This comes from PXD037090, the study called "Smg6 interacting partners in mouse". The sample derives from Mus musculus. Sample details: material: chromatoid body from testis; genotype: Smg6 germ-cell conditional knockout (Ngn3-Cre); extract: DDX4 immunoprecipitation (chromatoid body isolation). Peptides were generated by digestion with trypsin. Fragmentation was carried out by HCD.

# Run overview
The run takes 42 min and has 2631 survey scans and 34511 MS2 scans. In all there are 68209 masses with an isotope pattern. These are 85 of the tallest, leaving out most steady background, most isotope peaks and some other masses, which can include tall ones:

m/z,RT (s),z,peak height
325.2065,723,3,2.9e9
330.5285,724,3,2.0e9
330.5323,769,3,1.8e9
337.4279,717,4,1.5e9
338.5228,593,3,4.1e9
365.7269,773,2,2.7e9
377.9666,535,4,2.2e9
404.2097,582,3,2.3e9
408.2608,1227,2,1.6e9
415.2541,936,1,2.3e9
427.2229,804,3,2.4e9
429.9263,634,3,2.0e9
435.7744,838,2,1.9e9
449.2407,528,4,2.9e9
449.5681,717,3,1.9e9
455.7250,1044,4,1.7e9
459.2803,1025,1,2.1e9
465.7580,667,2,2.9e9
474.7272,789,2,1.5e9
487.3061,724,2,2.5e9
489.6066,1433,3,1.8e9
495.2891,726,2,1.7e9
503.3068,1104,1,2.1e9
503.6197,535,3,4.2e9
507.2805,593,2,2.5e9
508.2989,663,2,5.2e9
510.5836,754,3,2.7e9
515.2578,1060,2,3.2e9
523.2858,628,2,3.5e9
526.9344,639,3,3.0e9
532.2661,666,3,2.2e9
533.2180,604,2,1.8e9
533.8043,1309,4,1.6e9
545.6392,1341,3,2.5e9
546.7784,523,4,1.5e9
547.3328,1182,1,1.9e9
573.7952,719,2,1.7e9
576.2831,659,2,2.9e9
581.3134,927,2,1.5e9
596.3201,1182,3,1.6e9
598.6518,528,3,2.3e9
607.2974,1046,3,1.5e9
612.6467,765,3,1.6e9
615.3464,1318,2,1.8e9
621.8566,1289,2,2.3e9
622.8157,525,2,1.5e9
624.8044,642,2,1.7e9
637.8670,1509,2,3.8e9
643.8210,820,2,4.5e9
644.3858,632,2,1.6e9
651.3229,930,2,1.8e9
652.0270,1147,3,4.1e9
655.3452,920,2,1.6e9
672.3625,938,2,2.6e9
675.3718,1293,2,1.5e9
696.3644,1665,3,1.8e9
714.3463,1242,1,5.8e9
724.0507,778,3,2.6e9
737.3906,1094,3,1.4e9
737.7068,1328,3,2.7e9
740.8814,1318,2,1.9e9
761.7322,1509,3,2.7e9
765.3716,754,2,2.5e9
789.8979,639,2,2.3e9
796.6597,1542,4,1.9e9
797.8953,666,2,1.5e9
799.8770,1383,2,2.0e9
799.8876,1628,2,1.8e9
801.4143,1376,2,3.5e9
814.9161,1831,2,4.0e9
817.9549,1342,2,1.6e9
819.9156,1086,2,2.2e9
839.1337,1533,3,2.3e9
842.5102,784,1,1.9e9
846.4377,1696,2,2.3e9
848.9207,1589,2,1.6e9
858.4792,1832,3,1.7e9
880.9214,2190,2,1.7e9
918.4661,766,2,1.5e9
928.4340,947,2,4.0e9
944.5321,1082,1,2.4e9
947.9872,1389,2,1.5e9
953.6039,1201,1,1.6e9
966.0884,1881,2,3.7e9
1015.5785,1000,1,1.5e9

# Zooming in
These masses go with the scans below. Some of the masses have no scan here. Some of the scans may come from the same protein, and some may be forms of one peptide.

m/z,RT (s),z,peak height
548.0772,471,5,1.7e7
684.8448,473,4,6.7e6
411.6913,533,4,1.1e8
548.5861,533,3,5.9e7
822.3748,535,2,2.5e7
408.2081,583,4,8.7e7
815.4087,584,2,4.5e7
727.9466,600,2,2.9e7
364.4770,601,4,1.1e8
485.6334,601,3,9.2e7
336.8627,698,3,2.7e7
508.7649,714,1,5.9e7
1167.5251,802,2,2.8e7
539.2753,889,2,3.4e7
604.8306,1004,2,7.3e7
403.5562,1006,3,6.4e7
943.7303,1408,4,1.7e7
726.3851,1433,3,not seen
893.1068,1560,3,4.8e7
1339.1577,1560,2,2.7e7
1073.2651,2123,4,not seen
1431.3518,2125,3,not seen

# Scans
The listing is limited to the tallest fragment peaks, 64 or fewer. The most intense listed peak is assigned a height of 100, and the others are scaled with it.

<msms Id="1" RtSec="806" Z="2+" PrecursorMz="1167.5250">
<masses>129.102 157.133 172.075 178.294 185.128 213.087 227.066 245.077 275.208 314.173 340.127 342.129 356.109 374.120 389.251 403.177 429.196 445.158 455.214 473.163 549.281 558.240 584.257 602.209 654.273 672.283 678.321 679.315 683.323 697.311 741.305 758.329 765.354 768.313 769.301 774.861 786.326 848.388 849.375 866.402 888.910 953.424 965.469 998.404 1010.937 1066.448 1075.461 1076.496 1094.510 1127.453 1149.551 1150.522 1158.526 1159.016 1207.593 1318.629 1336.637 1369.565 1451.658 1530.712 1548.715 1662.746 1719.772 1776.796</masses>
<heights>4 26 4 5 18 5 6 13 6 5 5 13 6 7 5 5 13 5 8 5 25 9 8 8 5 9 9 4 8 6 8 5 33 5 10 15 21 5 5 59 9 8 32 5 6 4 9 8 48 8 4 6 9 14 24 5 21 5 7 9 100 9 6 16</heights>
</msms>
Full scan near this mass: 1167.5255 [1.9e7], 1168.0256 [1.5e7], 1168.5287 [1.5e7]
Fragment assignments: y1-H2O (129.102), a2 (157.133), b2 (185.128), internal-PD (213.087), internal-ED-H2O (227.066), internal-ED (245.077), y2 (275.208), b3 (314.173), internal-PDE (342.129), internal-EDE-H2O (356.109), internal-EDE (374.120), y3 (389.251), internal-C[Carbamidomethyl]NK (403.177), b4 (429.196), internal-PDEI (455.214), y4 (549.281), b5 (558.240), internal-PDEIE (584.257), b7-H2O (654.273), b7 (672.283), y5 (678.321), internal-PDEIEV (683.323), a8 (758.329), y6 (765.354), b8-H2O (768.313), b8-NH3 (769.301), y13++ (774.861), b8 (786.326), y7-H2O (848.388), y7-NH3 (849.375), y7 (866.402), y16++ (888.910), y17++ (953.424), y8 (965.469), b10 (998.404), y18++ (1010.937), y19-H2O++ (1066.448), y19++ (1075.461), y9-H2O (1076.496), y9 (1094.510), b11 (1127.453), prec-H2O++ (1158.526), prec-NH3++ (1159.016), y10 (1207.593), y11-H2O (1318.629), y11 (1336.637), b13 (1369.565), y12 (1451.658), y13-H2O (1530.712), y13 (1548.715), y14 (1662.746), y15 (1719.772), y16 (1776.796)
Matches: {"AIEDEGGNPDEIEVTSEC[Carbamidomethyl]NKK": "99%"}
From: Scaffold attachment factor B1 (Safb, D3YXK2)

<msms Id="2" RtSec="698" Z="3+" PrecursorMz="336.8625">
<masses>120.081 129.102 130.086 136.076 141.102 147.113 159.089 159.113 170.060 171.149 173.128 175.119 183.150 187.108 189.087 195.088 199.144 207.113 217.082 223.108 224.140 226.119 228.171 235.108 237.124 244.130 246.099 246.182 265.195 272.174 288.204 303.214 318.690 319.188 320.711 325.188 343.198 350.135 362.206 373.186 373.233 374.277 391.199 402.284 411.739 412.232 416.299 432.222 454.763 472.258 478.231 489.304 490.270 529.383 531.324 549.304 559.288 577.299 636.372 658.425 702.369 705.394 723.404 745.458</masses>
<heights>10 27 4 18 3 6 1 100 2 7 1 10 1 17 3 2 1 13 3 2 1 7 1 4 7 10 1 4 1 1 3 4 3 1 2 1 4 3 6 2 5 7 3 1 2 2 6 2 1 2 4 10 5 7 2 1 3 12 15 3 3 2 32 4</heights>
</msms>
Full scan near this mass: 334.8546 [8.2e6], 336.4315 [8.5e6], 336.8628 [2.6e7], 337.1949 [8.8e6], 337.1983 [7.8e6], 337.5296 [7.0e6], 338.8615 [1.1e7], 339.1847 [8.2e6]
Fragment assignments: immonium F (120.081), y1-H2O (129.102), y1-NH3 (130.086), y1 (147.113), a2 (159.113), internal-VV-CO (171.149), b2 (187.108), internal-VV (199.144), internal-SF-CO (207.113), y2-H2O (228.171), internal-SF (235.108), internal-DK (244.130), y2 (246.182), y5++ (318.690), internal-DKV (343.198), internal-SFD (350.135), y6++ (362.206), y3 (374.277), internal-FDK (391.199), y7++ (411.739), internal-SFDK (478.231), y4 (489.304), internal-FDKV (490.270), y5 (636.372), y6-H2O (705.394), y6 (723.404)
Matches: {"SVVSFDKVK": "99%"}
From: Scaffold attachment factor B1 (Safb, D3YXK2)

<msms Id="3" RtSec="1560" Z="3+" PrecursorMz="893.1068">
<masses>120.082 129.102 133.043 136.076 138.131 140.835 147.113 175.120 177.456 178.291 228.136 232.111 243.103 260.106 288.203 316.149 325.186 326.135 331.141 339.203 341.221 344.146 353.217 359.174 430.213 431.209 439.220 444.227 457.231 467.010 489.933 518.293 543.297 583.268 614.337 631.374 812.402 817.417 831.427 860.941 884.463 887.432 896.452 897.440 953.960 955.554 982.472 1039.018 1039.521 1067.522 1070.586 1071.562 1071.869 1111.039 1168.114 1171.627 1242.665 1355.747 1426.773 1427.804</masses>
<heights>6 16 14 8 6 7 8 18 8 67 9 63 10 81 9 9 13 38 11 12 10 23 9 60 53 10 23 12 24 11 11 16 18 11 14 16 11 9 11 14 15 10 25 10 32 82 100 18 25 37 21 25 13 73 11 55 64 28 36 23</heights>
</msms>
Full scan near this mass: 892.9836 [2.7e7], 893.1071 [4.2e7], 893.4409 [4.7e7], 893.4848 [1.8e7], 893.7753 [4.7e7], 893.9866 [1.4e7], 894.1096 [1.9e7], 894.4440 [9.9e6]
Fragment assignments: y1 (175.120), internal-GLG (228.136), a3 (316.149), b3-H2O (326.135), b3 (344.146), y8++ (439.220), b4 (457.231), b6-H2O (583.268), y18++ (817.417), y19++ (860.941), prec-NH3+++ (887.432), y20++ (896.452), y21++ (953.960), y22++ (982.472), y23++ (1039.018), y23++ M+1 (1039.521), y24++ (1067.522), y25++ (1111.039)
Matches: {"[Acetyl]-AETLSGLGDASAAGAAAVSSAASETGTRR": "90%"}
From: Scaffold attachment factor B1 (Safb, D3YXK2)

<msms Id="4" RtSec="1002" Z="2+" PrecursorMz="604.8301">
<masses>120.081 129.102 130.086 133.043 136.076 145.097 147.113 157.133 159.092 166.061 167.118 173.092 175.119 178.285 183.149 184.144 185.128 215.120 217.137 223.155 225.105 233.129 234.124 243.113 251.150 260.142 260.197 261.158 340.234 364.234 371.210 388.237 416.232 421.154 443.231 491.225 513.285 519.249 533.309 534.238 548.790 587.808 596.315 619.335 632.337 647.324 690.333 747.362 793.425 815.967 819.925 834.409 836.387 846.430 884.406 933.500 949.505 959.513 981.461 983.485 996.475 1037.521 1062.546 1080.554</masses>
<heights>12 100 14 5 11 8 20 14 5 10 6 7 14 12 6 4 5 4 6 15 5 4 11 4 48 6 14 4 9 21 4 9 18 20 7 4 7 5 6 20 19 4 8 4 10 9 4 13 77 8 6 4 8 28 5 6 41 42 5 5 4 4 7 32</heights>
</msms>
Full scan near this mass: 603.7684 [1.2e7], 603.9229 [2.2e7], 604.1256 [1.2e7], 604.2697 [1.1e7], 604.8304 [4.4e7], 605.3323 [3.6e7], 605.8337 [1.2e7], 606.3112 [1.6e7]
Fragment assignments: y1-H2O (129.102), y1-NH3 (130.086), immonium C(cam) (133.043), immonium Y (136.076), y1 (147.113), b2-NH3 (243.113), b2 (260.142), y2 (260.197), a4 (388.237), b4 (416.232), internal-PYC[Carbamidomethyl] (421.154), b5 (513.285), y4 (533.309), internal-PYC[Carbamidomethyl]I (534.238), prec-NH3++ (596.315), internal-PYC[Carbamidomethyl]II (647.324), y6 (793.425), b9 (1062.546), y9 (1080.554)
Matches: {"KMGVPYC[Carbamidomethyl]IIK": "99%"}
From: Large ribosomal subunit protein eL8 (Rpl7a, P12970)
Another precursor seems to contribute: IHLVDLAGSER, charge 2, m/z 605.33; its peaks: y1 (175.119), b2 (251.150), b3 (364.234), y5 (519.249), y6 (632.337), y7 (747.362), y8 (846.430), y9 (959.513)

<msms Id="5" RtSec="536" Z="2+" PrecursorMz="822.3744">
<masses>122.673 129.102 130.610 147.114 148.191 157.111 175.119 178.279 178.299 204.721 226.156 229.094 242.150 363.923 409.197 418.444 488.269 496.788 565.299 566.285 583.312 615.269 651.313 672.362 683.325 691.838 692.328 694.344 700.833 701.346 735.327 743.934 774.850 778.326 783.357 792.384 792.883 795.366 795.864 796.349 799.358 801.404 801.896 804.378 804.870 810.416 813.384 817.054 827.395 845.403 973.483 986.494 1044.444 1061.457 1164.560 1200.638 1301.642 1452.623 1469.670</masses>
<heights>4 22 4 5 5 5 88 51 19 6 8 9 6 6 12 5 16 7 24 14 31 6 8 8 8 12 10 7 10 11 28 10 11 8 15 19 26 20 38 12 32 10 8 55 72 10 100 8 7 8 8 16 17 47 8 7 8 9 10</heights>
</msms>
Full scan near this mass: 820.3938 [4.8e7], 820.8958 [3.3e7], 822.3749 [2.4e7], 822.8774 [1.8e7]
Fragment assignments: y1-H2O (157.111), y1 (175.119), internal-DHR (409.197), y4-H2O (565.299), y4-NH3 (566.285), y4 (583.312), y10-H2O++ (691.838), y10-NH3++ (692.328), y10++ (700.833), b11++ (735.327), b6 (799.358), prec-H2O++ (813.384), y6-H2O (827.395), y6 (845.403), b8-NH3 (1044.444), b8 (1061.457), b11-NH3 (1452.623)
Matches: {"QDRFHDFDHRDR": "90%"}
From: Scaffold attachment factor B1 (Safb, D3YXK2)

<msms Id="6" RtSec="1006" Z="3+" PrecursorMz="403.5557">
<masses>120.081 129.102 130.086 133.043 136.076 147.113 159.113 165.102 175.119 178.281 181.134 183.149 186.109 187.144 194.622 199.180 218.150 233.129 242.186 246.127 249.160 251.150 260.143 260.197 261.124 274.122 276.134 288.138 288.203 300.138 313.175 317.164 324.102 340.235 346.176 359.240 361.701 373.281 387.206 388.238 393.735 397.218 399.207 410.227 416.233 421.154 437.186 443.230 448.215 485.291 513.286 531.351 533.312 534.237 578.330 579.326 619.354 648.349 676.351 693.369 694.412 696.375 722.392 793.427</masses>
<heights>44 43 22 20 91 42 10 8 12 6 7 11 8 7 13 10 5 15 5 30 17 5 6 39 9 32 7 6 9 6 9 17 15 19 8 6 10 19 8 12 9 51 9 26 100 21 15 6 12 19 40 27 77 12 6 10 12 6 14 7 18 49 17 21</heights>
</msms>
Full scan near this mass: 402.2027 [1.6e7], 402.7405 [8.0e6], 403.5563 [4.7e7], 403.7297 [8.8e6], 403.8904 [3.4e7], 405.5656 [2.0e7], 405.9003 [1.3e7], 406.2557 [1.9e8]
The same neutral mass as scan 4, in a different charge state and at about the same time. The peaks in common include scan 4's b2, b4, b5, y1, y2, y4 and y6.
Fragment assignments: y1-H2O (129.102), y1-NH3 (130.086), immonium C(cam) (133.043), immonium Y (136.076), y1 (147.113), y3++ (187.144), internal-PY-CO (233.129), y2-H2O (242.186), internal-C[Carbamidomethyl]I-CO (246.127), b2 (260.143), y2 (260.197), internal-PY (261.124), internal-C[Carbamidomethyl]I (274.122), internal-MGV (288.138), b3-NH3 (300.138), b3 (317.164), internal-YC[Carbamidomethyl] (324.102), y3 (373.281), internal-C[Carbamidomethyl]II (387.206), a4 (388.238), y6++ (397.218), b4-NH3 (399.207), b4 (416.233), internal-PYC[Carbamidomethyl] (421.154), internal-YC[Carbamidomethyl]I (437.186), a5 (485.291), b5 (513.286), y4 (533.312), internal-PYC[Carbamidomethyl]I (534.237), b6 (676.351), y5 (696.375), y6 (793.427)
Matches: {"KMGVPYC[Carbamidomethyl]IIK": "99%"}
From: Large ribosomal subunit protein eL8 (Rpl7a, P12970)

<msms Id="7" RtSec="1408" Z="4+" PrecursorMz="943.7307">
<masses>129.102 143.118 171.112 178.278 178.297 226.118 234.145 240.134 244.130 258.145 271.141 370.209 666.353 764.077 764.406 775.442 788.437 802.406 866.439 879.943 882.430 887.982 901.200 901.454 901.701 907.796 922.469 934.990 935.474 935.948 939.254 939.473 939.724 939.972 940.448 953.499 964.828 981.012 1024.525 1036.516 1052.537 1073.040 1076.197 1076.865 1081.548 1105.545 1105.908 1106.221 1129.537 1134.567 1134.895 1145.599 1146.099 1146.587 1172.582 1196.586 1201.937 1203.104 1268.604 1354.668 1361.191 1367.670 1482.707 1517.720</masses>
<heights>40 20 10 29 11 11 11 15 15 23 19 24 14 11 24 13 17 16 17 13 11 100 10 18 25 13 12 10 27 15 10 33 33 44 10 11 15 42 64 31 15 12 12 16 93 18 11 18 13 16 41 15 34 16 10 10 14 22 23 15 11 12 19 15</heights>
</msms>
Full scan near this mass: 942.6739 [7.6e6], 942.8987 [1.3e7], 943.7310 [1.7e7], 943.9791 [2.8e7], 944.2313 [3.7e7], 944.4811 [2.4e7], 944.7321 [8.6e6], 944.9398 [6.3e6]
Fragment assignments: a2 (143.118), b2 (171.112), b3-H2O (240.134), internal-DK (244.130), b3 (258.145), b7 (666.353), y19+++ (764.077), y19+++ M+1 (764.406), y6 (788.437), y20+++ (802.406), b9 (882.430), y14++ (887.982), y32++++ (901.200), y32++++ M+1 (901.454), y32++++ M+2 (901.701), prec-NH3++++ (939.473), prec-NH3++++ M+1 (939.724), prec-NH3++++ M+2 (939.972), y16++ (981.012), y17++ (1024.525), b11 (1052.537), y18-NH3++ (1073.040), y18++ (1081.548), y29+++ (1105.545), y30+++ (1134.567), y30+++ M+1 (1134.895), y19++ (1145.599), y19++ M+1 (1146.099), y20++ (1203.104), b13 (1268.604), b14 (1367.670), b15 (1482.707)
Matches: {"GLSLSAHSEGLSEVDKNSGEPENTYILRPIFQQR": "90%"}
From: Dynein light chain Tctex-type protein 2B (Dynlt2b, Q9CQ66)

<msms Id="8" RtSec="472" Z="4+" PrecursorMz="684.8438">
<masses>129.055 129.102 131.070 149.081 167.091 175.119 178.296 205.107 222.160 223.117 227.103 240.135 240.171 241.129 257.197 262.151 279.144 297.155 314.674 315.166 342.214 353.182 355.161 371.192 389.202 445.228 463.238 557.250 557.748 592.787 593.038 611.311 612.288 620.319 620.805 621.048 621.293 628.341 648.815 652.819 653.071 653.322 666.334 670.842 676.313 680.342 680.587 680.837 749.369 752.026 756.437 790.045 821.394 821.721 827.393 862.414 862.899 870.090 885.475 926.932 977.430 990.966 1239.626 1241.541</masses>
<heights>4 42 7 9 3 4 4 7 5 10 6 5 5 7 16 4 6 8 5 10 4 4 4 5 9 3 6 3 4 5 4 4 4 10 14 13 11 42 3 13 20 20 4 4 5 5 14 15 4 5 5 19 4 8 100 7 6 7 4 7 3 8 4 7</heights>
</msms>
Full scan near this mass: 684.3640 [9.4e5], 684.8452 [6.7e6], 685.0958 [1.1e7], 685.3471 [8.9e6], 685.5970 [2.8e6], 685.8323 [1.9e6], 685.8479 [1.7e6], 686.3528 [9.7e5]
Fragment assignments: b2++ (129.102), y1 (175.119), internal-PE (227.103), b2-NH3 (240.171), b2 (257.197), y5++ (314.674), internal-PEQ (355.161), y5-NH3 (611.311), y10++ (620.319), y5 (628.341), y21++++ (652.819), y21++++ M+1 (653.071), y21++++ M+2 (653.322), y16+++ (666.334), y11++ (670.842), prec-H2O++++ (680.342), prec-NH3++++ (680.587), prec-NH3++++ M+1 (680.837), b12++ (749.369), y18+++ (752.026), y6 (756.437), y20+++ (827.393), b14++ (862.414), y21+++ (870.090), y7 (885.475), b16++ (990.966), y10 (1239.626)
Matches: {"KKPEQENREQETPEQEKPEVQR": "99%"}
From: H2B.W histone 2 (H2bw2, Q9DAB5)

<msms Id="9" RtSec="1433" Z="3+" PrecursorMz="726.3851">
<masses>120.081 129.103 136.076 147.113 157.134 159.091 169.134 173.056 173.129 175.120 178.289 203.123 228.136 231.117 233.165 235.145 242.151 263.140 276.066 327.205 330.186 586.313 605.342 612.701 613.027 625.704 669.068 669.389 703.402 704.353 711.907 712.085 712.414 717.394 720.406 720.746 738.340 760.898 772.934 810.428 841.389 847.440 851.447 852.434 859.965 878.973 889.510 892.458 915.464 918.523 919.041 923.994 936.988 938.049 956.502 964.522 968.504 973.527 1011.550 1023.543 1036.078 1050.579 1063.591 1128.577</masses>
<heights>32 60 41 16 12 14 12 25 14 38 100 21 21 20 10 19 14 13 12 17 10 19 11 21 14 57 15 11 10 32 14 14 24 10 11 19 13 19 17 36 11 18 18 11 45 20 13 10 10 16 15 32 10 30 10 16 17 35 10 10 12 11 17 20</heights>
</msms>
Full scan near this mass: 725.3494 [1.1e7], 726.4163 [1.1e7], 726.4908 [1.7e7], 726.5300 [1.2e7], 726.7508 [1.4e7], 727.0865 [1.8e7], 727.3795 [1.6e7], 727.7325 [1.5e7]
Fragment assignments: immonium F (120.081), y1 (175.120), a2 (203.123), b2 (231.117), internal-VVQ (327.205), b3 (330.186), y13++ (704.353), y14++ (760.898), y15++ (810.428), y16-NH3++ (851.447), y16++ (859.965), y17-NH3++ (915.464), y17++ (923.994), y18-H2O++ (964.522), y18++ (973.527)
Matches: {"MVVQVVIGEQRGEGVFMAAR at M+1": "90%"}
From: Dynein light chain Tctex-type protein 2B (Dynlt2b, Q9CQ66)

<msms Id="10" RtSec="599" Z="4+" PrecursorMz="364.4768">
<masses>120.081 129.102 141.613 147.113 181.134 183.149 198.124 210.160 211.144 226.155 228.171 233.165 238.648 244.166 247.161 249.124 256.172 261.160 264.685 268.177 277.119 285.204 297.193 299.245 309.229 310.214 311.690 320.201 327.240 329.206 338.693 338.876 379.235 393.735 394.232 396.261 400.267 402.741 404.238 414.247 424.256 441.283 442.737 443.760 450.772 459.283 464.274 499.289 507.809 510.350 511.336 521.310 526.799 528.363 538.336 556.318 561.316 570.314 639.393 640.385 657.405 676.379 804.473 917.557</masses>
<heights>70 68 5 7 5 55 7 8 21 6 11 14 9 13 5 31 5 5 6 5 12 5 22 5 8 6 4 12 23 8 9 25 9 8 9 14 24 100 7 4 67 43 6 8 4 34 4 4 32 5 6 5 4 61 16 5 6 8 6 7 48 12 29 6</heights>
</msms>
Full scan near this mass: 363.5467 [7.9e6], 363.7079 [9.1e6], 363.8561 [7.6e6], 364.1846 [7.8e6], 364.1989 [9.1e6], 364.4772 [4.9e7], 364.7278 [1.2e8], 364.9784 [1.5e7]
Fragment assignments: immonium F (120.081), y1-H2O (129.102), y1 (147.113), b2-H2O (210.160), b2-NH3 (211.144), y2-H2O (226.155), b2 (228.171), y2 (244.166), internal-FE-CO (249.124), y4-NH3++ (256.172), b5-NH3++ (261.160), y4++ (264.685), internal-FE (277.119), internal-KR (285.204), a3 (299.245), b3-H2O (309.229), b3-NH3 (310.214), y5-H2O++ (320.201), b3 (327.240), y5++ (329.206), y8+++ (338.876), y6-H2O++ (393.735), y3 (400.267), y6++ (402.741), internal-EKR (414.247), b4-NH3 (424.256), b4 (441.283), y7-NH3++ (450.772), y7++ (459.283), b8++ (464.274), y8++ (507.809), y4-H2O (510.350), y4-NH3 (511.336), b5-NH3 (521.310), y4 (528.363), b5 (538.336), y9-NH3++ (556.318), internal-FEKR (561.316), y5-H2O (639.393), y5-NH3 (640.385), y5 (657.405), y6 (804.473), y7 (917.557)
Matches: {"KVVNPLFEKRPK": "99%"}
From: Large ribosomal subunit protein eL8 (Rpl7a, P12970)

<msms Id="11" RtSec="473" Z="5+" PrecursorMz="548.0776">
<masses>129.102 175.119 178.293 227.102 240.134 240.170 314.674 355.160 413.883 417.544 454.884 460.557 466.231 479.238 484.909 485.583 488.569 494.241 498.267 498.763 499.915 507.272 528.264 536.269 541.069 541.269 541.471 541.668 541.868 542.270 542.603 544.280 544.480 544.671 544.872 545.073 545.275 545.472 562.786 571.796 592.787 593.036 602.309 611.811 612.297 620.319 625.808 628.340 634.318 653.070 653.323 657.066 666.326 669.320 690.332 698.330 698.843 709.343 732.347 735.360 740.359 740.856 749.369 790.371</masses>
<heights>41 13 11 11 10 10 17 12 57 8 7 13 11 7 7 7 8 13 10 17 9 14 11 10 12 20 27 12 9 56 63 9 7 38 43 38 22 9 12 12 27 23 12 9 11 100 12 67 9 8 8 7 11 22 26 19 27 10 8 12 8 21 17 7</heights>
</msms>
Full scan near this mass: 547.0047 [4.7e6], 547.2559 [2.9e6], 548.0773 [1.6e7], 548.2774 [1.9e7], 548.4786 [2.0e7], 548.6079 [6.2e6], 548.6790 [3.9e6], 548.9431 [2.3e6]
Same neutral mass as scan 8, in a different charge state and at about the same time. Shared peaks include scan 8's b2++, b12++, y1, y5, y5++, y10++ and y16+++.
Fragment assignments: b2++ (129.102), y1 (175.119), internal-PE (227.102), b2-NH3 (240.170), y5++ (314.674), internal-PEQ (355.160), y10+++ (413.883), b11+++ (466.231), y8-H2O++ (498.267), y8-NH3++ (498.763), b12+++ (499.915), y8++ (507.272), prec-H2O^5 (544.480), prec-NH3^5 (544.671), prec-NH3^5 M+1 (544.872), prec-NH3^5 M+2 (545.073), prec-NH3^5 M+3 (545.275), y9-H2O++ (562.786), y9++ (571.796), y10-NH3++ (611.811), internal-PEQEK (612.297), y10++ (620.319), b10-NH3++ (625.808), y5 (628.340), b10++ (634.318), y16+++ (666.326), b11-NH3++ (690.332), b11++ (698.843), y17+++ (709.343), y12++ (735.360), b12-H2O++ (740.359), b12-NH3++ (740.856), b12++ (749.369)
Matches: {"KKPEQENREQETPEQEKPEVQR": "90%"}
From: H2B.W histone 2 (H2bw2, Q9DAB5)

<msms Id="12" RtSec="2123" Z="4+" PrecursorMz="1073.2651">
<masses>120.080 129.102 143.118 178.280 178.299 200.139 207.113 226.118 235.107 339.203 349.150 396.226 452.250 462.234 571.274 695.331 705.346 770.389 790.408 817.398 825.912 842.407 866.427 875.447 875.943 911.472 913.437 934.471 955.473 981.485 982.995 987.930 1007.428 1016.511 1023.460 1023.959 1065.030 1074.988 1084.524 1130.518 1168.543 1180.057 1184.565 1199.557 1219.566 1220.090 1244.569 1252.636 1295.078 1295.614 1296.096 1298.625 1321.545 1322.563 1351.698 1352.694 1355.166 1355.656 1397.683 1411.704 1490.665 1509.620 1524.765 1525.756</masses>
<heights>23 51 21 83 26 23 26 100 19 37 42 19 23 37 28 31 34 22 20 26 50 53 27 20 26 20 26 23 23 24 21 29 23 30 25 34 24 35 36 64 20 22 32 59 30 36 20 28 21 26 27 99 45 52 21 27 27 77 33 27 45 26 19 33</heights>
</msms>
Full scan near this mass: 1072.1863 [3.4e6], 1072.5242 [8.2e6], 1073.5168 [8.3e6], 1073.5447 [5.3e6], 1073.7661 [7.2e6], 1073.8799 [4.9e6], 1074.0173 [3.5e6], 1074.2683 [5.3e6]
Fragment assignments: immonium F (120.080), y1-H2O (129.102), a2 (207.113), b2 (235.107), b3 (349.150), b4 (462.234), y5 (571.274), y7 (817.398), y17++ (987.930), y18++ (1023.460), y18++ M+1 (1023.959), y20++ (1130.518), y21++ (1180.057), y22++ (1244.569), y23++ (1295.078), y13 (1490.665)
Matches: {"SFNIVDIKPANMEELTEVITAAEFHPNSC[Carbamidomethyl]NTFVYSSSK": "90%"}
From: Serine/threonine-protein phosphatase 2A 55 kDa regulatory subunit B alpha isoform (Ppp2r2a, Q6P1F6)
Another precursor seems to contribute: GLPQLGTLGAGNHYAEIQVVDEIFNEYAAK, charge 3, m/z 1073.21; its peaks: b4 (396.226), y4 (452.250), y6 (695.331), y7 (842.407), y9 (1084.524), y10 (1199.557), y11 (1298.625), y13 (1525.756)

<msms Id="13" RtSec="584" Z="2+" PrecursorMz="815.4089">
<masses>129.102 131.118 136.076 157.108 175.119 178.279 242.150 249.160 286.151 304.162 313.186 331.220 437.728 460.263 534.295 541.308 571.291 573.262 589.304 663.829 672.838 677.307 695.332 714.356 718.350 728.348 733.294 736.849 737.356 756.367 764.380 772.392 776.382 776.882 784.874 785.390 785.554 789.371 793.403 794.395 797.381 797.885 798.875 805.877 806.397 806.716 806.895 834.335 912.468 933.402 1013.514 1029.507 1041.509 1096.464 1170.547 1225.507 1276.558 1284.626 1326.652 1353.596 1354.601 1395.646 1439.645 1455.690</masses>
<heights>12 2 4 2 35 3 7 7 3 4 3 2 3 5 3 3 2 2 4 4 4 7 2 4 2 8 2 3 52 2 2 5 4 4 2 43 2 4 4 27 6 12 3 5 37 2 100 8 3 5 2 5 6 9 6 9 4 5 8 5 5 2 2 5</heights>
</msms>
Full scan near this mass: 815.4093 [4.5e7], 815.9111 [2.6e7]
Fragment assignments: y1-H2O (157.108), y1 (175.119), b2 (242.150), y2-H2O (286.151), y2 (304.162), b3 (313.186), y6++ (437.728), y3 (460.263), y4-H2O (571.291), y4 (589.304), b10++ (663.829), y5 (718.350), b11++ (728.348), b6 (756.367), prec-H2O++ (806.397), prec-NH3++ (806.895), b7 (912.468), a8 (1013.514), b8 (1041.509), b9 (1170.547), b10 (1326.652), b11 (1455.690)
Matches: {"LQAQWEREERER": "99%"}
From: Scaffold attachment factor B1 (Safb, D3YXK2)

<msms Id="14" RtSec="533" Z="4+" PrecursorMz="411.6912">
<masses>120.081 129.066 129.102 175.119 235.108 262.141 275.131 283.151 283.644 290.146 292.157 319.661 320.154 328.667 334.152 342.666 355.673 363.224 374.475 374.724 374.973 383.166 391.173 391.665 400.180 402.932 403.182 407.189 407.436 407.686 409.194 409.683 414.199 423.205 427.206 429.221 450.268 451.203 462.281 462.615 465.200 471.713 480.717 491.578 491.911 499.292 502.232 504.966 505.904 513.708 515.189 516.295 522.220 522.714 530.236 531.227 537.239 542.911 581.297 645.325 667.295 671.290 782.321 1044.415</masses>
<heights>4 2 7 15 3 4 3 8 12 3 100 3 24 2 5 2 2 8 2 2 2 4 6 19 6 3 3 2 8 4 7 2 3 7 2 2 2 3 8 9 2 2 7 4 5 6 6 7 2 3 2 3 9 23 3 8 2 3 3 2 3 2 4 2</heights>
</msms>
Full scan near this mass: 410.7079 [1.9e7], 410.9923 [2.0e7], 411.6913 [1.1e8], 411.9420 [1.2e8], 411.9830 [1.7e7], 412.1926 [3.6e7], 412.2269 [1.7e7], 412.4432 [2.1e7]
Fragment assignments: immonium F (120.081), y1 (175.119), y4-H2O++ (283.151), y4-NH3++ (283.644), y2 (290.146), y4++ (292.157), b5-NH3++ (334.152), b5++ (342.666), b3-NH3 (383.166), b6-H2O++ (391.173), b6-NH3++ (391.665), b6++ (400.180), prec-H2O++++ (407.189), prec-NH3++++ (407.436), prec-NH3++++ M+1 (407.686), internal-DHR (409.194), y6-H2O++ (414.199), y6++ (423.205), y3-NH3 (429.221), b7-NH3++ (465.200), y7-H2O++ (471.713), y7++ (480.717), y11+++ (505.904), internal-HDFD (515.189), b8-H2O++ (522.220), b8-NH3++ (522.714), b4-NH3 (530.236), b8++ (531.227), b5-NH3 (667.295), b6-NH3 (782.321), b8-NH3 (1044.415)
Matches: {"QDRFHDFDHRDR": "99%"}
From: Scaffold attachment factor B1 (Safb, D3YXK2)

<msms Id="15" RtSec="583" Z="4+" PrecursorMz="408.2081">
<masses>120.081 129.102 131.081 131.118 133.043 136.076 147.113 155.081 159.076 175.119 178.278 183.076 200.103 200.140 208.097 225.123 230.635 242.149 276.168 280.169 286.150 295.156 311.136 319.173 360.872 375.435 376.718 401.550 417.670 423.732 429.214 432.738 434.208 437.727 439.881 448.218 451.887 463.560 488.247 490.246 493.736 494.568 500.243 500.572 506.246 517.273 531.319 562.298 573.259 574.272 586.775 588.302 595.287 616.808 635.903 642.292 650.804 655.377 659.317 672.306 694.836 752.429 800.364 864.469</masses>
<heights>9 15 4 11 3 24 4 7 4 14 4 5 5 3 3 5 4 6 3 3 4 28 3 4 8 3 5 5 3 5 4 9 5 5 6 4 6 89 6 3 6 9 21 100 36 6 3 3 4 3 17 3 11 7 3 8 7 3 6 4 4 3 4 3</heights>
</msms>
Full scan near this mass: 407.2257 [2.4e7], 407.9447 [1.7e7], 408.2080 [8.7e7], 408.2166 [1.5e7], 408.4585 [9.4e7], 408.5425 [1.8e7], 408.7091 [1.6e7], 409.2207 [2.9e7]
The same neutral mass as scan 13, at another charge and at about the same time. The peaks in common include that scan's b2, y1 and y6++.
Fragment assignments: y1 (175.119), internal-QA (200.103), b2-NH3 (225.123), y3++ (230.635), b2 (242.149), y2-H2O (286.150), y4++ (295.156), y6-NH3++ (429.214), y6++ (437.727), y9+++ (439.881), y10+++ (463.560), y7-NH3++ (493.736), y11+++ (506.246), y8-NH3++ (586.775), y8++ (595.287), y9-NH3++ (650.804), y9++ (659.317), y10++ (694.836)
Matches: {"LQAQWEREERER": "99%"}
From: Scaffold attachment factor B1 (Safb, D3YXK2)

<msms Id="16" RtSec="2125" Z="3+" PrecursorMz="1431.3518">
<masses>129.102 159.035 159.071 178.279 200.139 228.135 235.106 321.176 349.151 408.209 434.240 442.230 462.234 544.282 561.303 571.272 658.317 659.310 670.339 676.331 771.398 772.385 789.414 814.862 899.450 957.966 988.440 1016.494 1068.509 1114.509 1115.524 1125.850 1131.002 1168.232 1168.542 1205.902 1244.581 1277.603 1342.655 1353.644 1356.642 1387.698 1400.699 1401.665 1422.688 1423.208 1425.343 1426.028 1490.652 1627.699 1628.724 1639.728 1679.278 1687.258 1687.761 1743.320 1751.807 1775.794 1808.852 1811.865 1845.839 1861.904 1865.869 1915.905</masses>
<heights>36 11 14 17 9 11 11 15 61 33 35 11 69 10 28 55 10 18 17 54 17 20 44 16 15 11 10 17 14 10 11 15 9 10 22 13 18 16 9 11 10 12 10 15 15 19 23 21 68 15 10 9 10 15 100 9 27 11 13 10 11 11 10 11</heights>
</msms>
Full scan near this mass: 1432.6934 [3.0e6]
Fragment assignments: y1-H2O (129.102), internal-NI-CO (200.139), internal-NI (228.135), b2 (235.106), y3 (321.176), b3 (349.151), y4 (408.209), a4 (434.240), internal-NIVD (442.230), b4 (462.234), b5-NH3 (544.282), b5 (561.303), y5 (571.272), b6-H2O (658.317), b6-NH3 (659.310), y6 (670.339), b6 (676.331), b7-H2O (771.398), b7-NH3 (772.385), b7 (789.414), b17-H2O++ (957.966), b18++ (1016.494), y22++ (1244.581), prec-NH3+++ (1425.343), y13 (1490.652), y14 (1627.699), y30++ (1687.761), y31++ (1751.807), y33++ (1865.869), b17-NH3 (1915.905)
Matches: {"SFNIVDIKPAN[Deamidated]MEELTEVITAAEFHPNSC[Carbamidomethyl]NTFVYSSSK at M+1": "80%"}
From: Serine/threonine-protein phosphatase 2A 55 kDa regulatory subunit B alpha isoform (Ppp2r2a, Q6P1F6), if the peptide is right

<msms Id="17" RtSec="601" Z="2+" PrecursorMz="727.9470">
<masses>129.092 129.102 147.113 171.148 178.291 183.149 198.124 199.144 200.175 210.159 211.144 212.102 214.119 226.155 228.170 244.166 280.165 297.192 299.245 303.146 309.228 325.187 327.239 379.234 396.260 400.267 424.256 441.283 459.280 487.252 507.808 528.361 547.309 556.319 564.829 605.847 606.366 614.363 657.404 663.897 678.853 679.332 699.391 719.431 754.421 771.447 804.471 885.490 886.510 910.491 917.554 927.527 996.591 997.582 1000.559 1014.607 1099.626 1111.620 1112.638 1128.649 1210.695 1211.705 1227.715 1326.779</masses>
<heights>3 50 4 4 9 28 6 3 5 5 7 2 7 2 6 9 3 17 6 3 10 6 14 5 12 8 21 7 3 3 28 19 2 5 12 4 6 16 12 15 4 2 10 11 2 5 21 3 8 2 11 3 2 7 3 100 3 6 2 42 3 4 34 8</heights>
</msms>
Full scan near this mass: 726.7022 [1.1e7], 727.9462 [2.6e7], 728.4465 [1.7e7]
The same neutral mass as scan 10, at another charge and at about the same time. Shared peaks include that scan's y2, y3, y4, y5, y6, y7, y7++ and y8++.
Fragment assignments: y1-H2O (129.102), y1 (147.113), internal-VV-CO (171.148), internal-VV (199.144), a2 (200.175), b2-H2O (210.159), b2-NH3 (211.144), internal-NP (212.102), internal-VN (214.119), y2-H2O (226.155), b2 (228.170), y2 (244.166), a3 (299.245), b3-H2O (309.228), internal-NPL (325.187), b3 (327.239), y3 (400.267), b4-NH3 (424.256), b4 (441.283), y7++ (459.280), internal-PLFE (487.252), y8++ (507.808), y4 (528.361), y9-NH3++ (556.319), y9++ (564.829), y10-NH3++ (605.847), b10++ (606.366), y10++ (614.363), y5 (657.404), y11++ (663.897), prec-NH3++ (719.431), internal-PLFEKR (771.447), y6 (804.471), y7 (917.554), b8 (927.527), y8-H2O (996.591), y8-NH3 (997.582), y8 (1014.607), y9-NH3 (1111.620), y9 (1128.649), y10-NH3 (1210.695), y10-NH3 M+1 (1211.705), y10 (1227.715), y11 (1326.779)
Matches: {"KVVNPLFEKRPK": "99%"}
From: Large ribosomal subunit protein eL8 (Rpl7a, P12970)

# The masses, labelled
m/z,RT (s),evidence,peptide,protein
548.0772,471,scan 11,KKPEQENREQETPEQEKPEVQR,H2bw2
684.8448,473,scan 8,KKPEQENREQETPEQEKPEVQR,H2bw2
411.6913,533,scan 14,QDRFHDFDHRDR,Safb
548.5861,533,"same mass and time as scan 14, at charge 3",QDRFHDFDHRDR,Safb
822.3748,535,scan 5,QDRFHDFDHRDR,Safb
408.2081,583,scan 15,LQAQWEREERER,Safb
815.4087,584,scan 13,LQAQWEREERER,Safb
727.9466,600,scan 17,KVVNPLFEKRPK,Rpl7a
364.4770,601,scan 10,KVVNPLFEKRPK,Rpl7a
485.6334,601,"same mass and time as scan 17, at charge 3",KVVNPLFEKRPK,Rpl7a
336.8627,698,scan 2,SVVSFDKVK,Safb
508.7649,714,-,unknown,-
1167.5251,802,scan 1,AIEDEGGNPDEIEVTSEC[Carbamidomethyl]NKK,Safb
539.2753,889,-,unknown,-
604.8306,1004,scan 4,KMGVPYC[Carbamidomethyl]IIK,Rpl7a
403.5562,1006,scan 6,KMGVPYC[Carbamidomethyl]IIK,Rpl7a
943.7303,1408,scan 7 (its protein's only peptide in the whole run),GLSLSAHSEGLSEVDKNSGEPENTYILRPIFQQR,Dynlt2b (rests on one peptide)
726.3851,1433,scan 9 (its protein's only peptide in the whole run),MVVQVVIGEQRGEGVFMAAR at M+1,Dynlt2b (rests on one peptide)
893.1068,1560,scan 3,[Acetyl]-AETLSGLGDASAAGAAAVSSAASETGTRR,Safb
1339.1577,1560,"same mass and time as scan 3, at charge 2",[Acetyl]-AETLSGLGDASAAGAAAVSSAASETGTRR,Safb
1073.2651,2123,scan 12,SFNIVDIKPANMEELTEVITAAEFHPNSC[Carbamidomethyl]NTFVYSSSK,Ppp2r2a
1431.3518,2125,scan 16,SFNIVDIKPAN[Deamidated]MEELTEVITAAEFHPNSC[Carbamidomethyl]NTFVYSSSK at M+1 (uncertain),"Ppp2r2a, if the peptide is right"

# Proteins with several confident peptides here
- Scans 1, 2, 3, 5, 13, 14 and 15: 5 peptides of Scaffold attachment factor B1 (Safb, D3YXK2). These scans cover residues 2-30, 64-84, 623-631, 654-665 and 765-776 of its 937 residues.
- Scans 4, 6, 10 and 17: 2 peptides of Large ribosomal subunit protein eL8 (Rpl7a, P12970). These scans cover residues 26-37 and 176-185 of its 266 residues.
- Scans 7 and 9: 2 peptides of Dynein light chain Tctex-type protein 2B (Dynlt2b, Q9CQ66). These scans cover residues 7-40 and 93-112 of its 144 residues.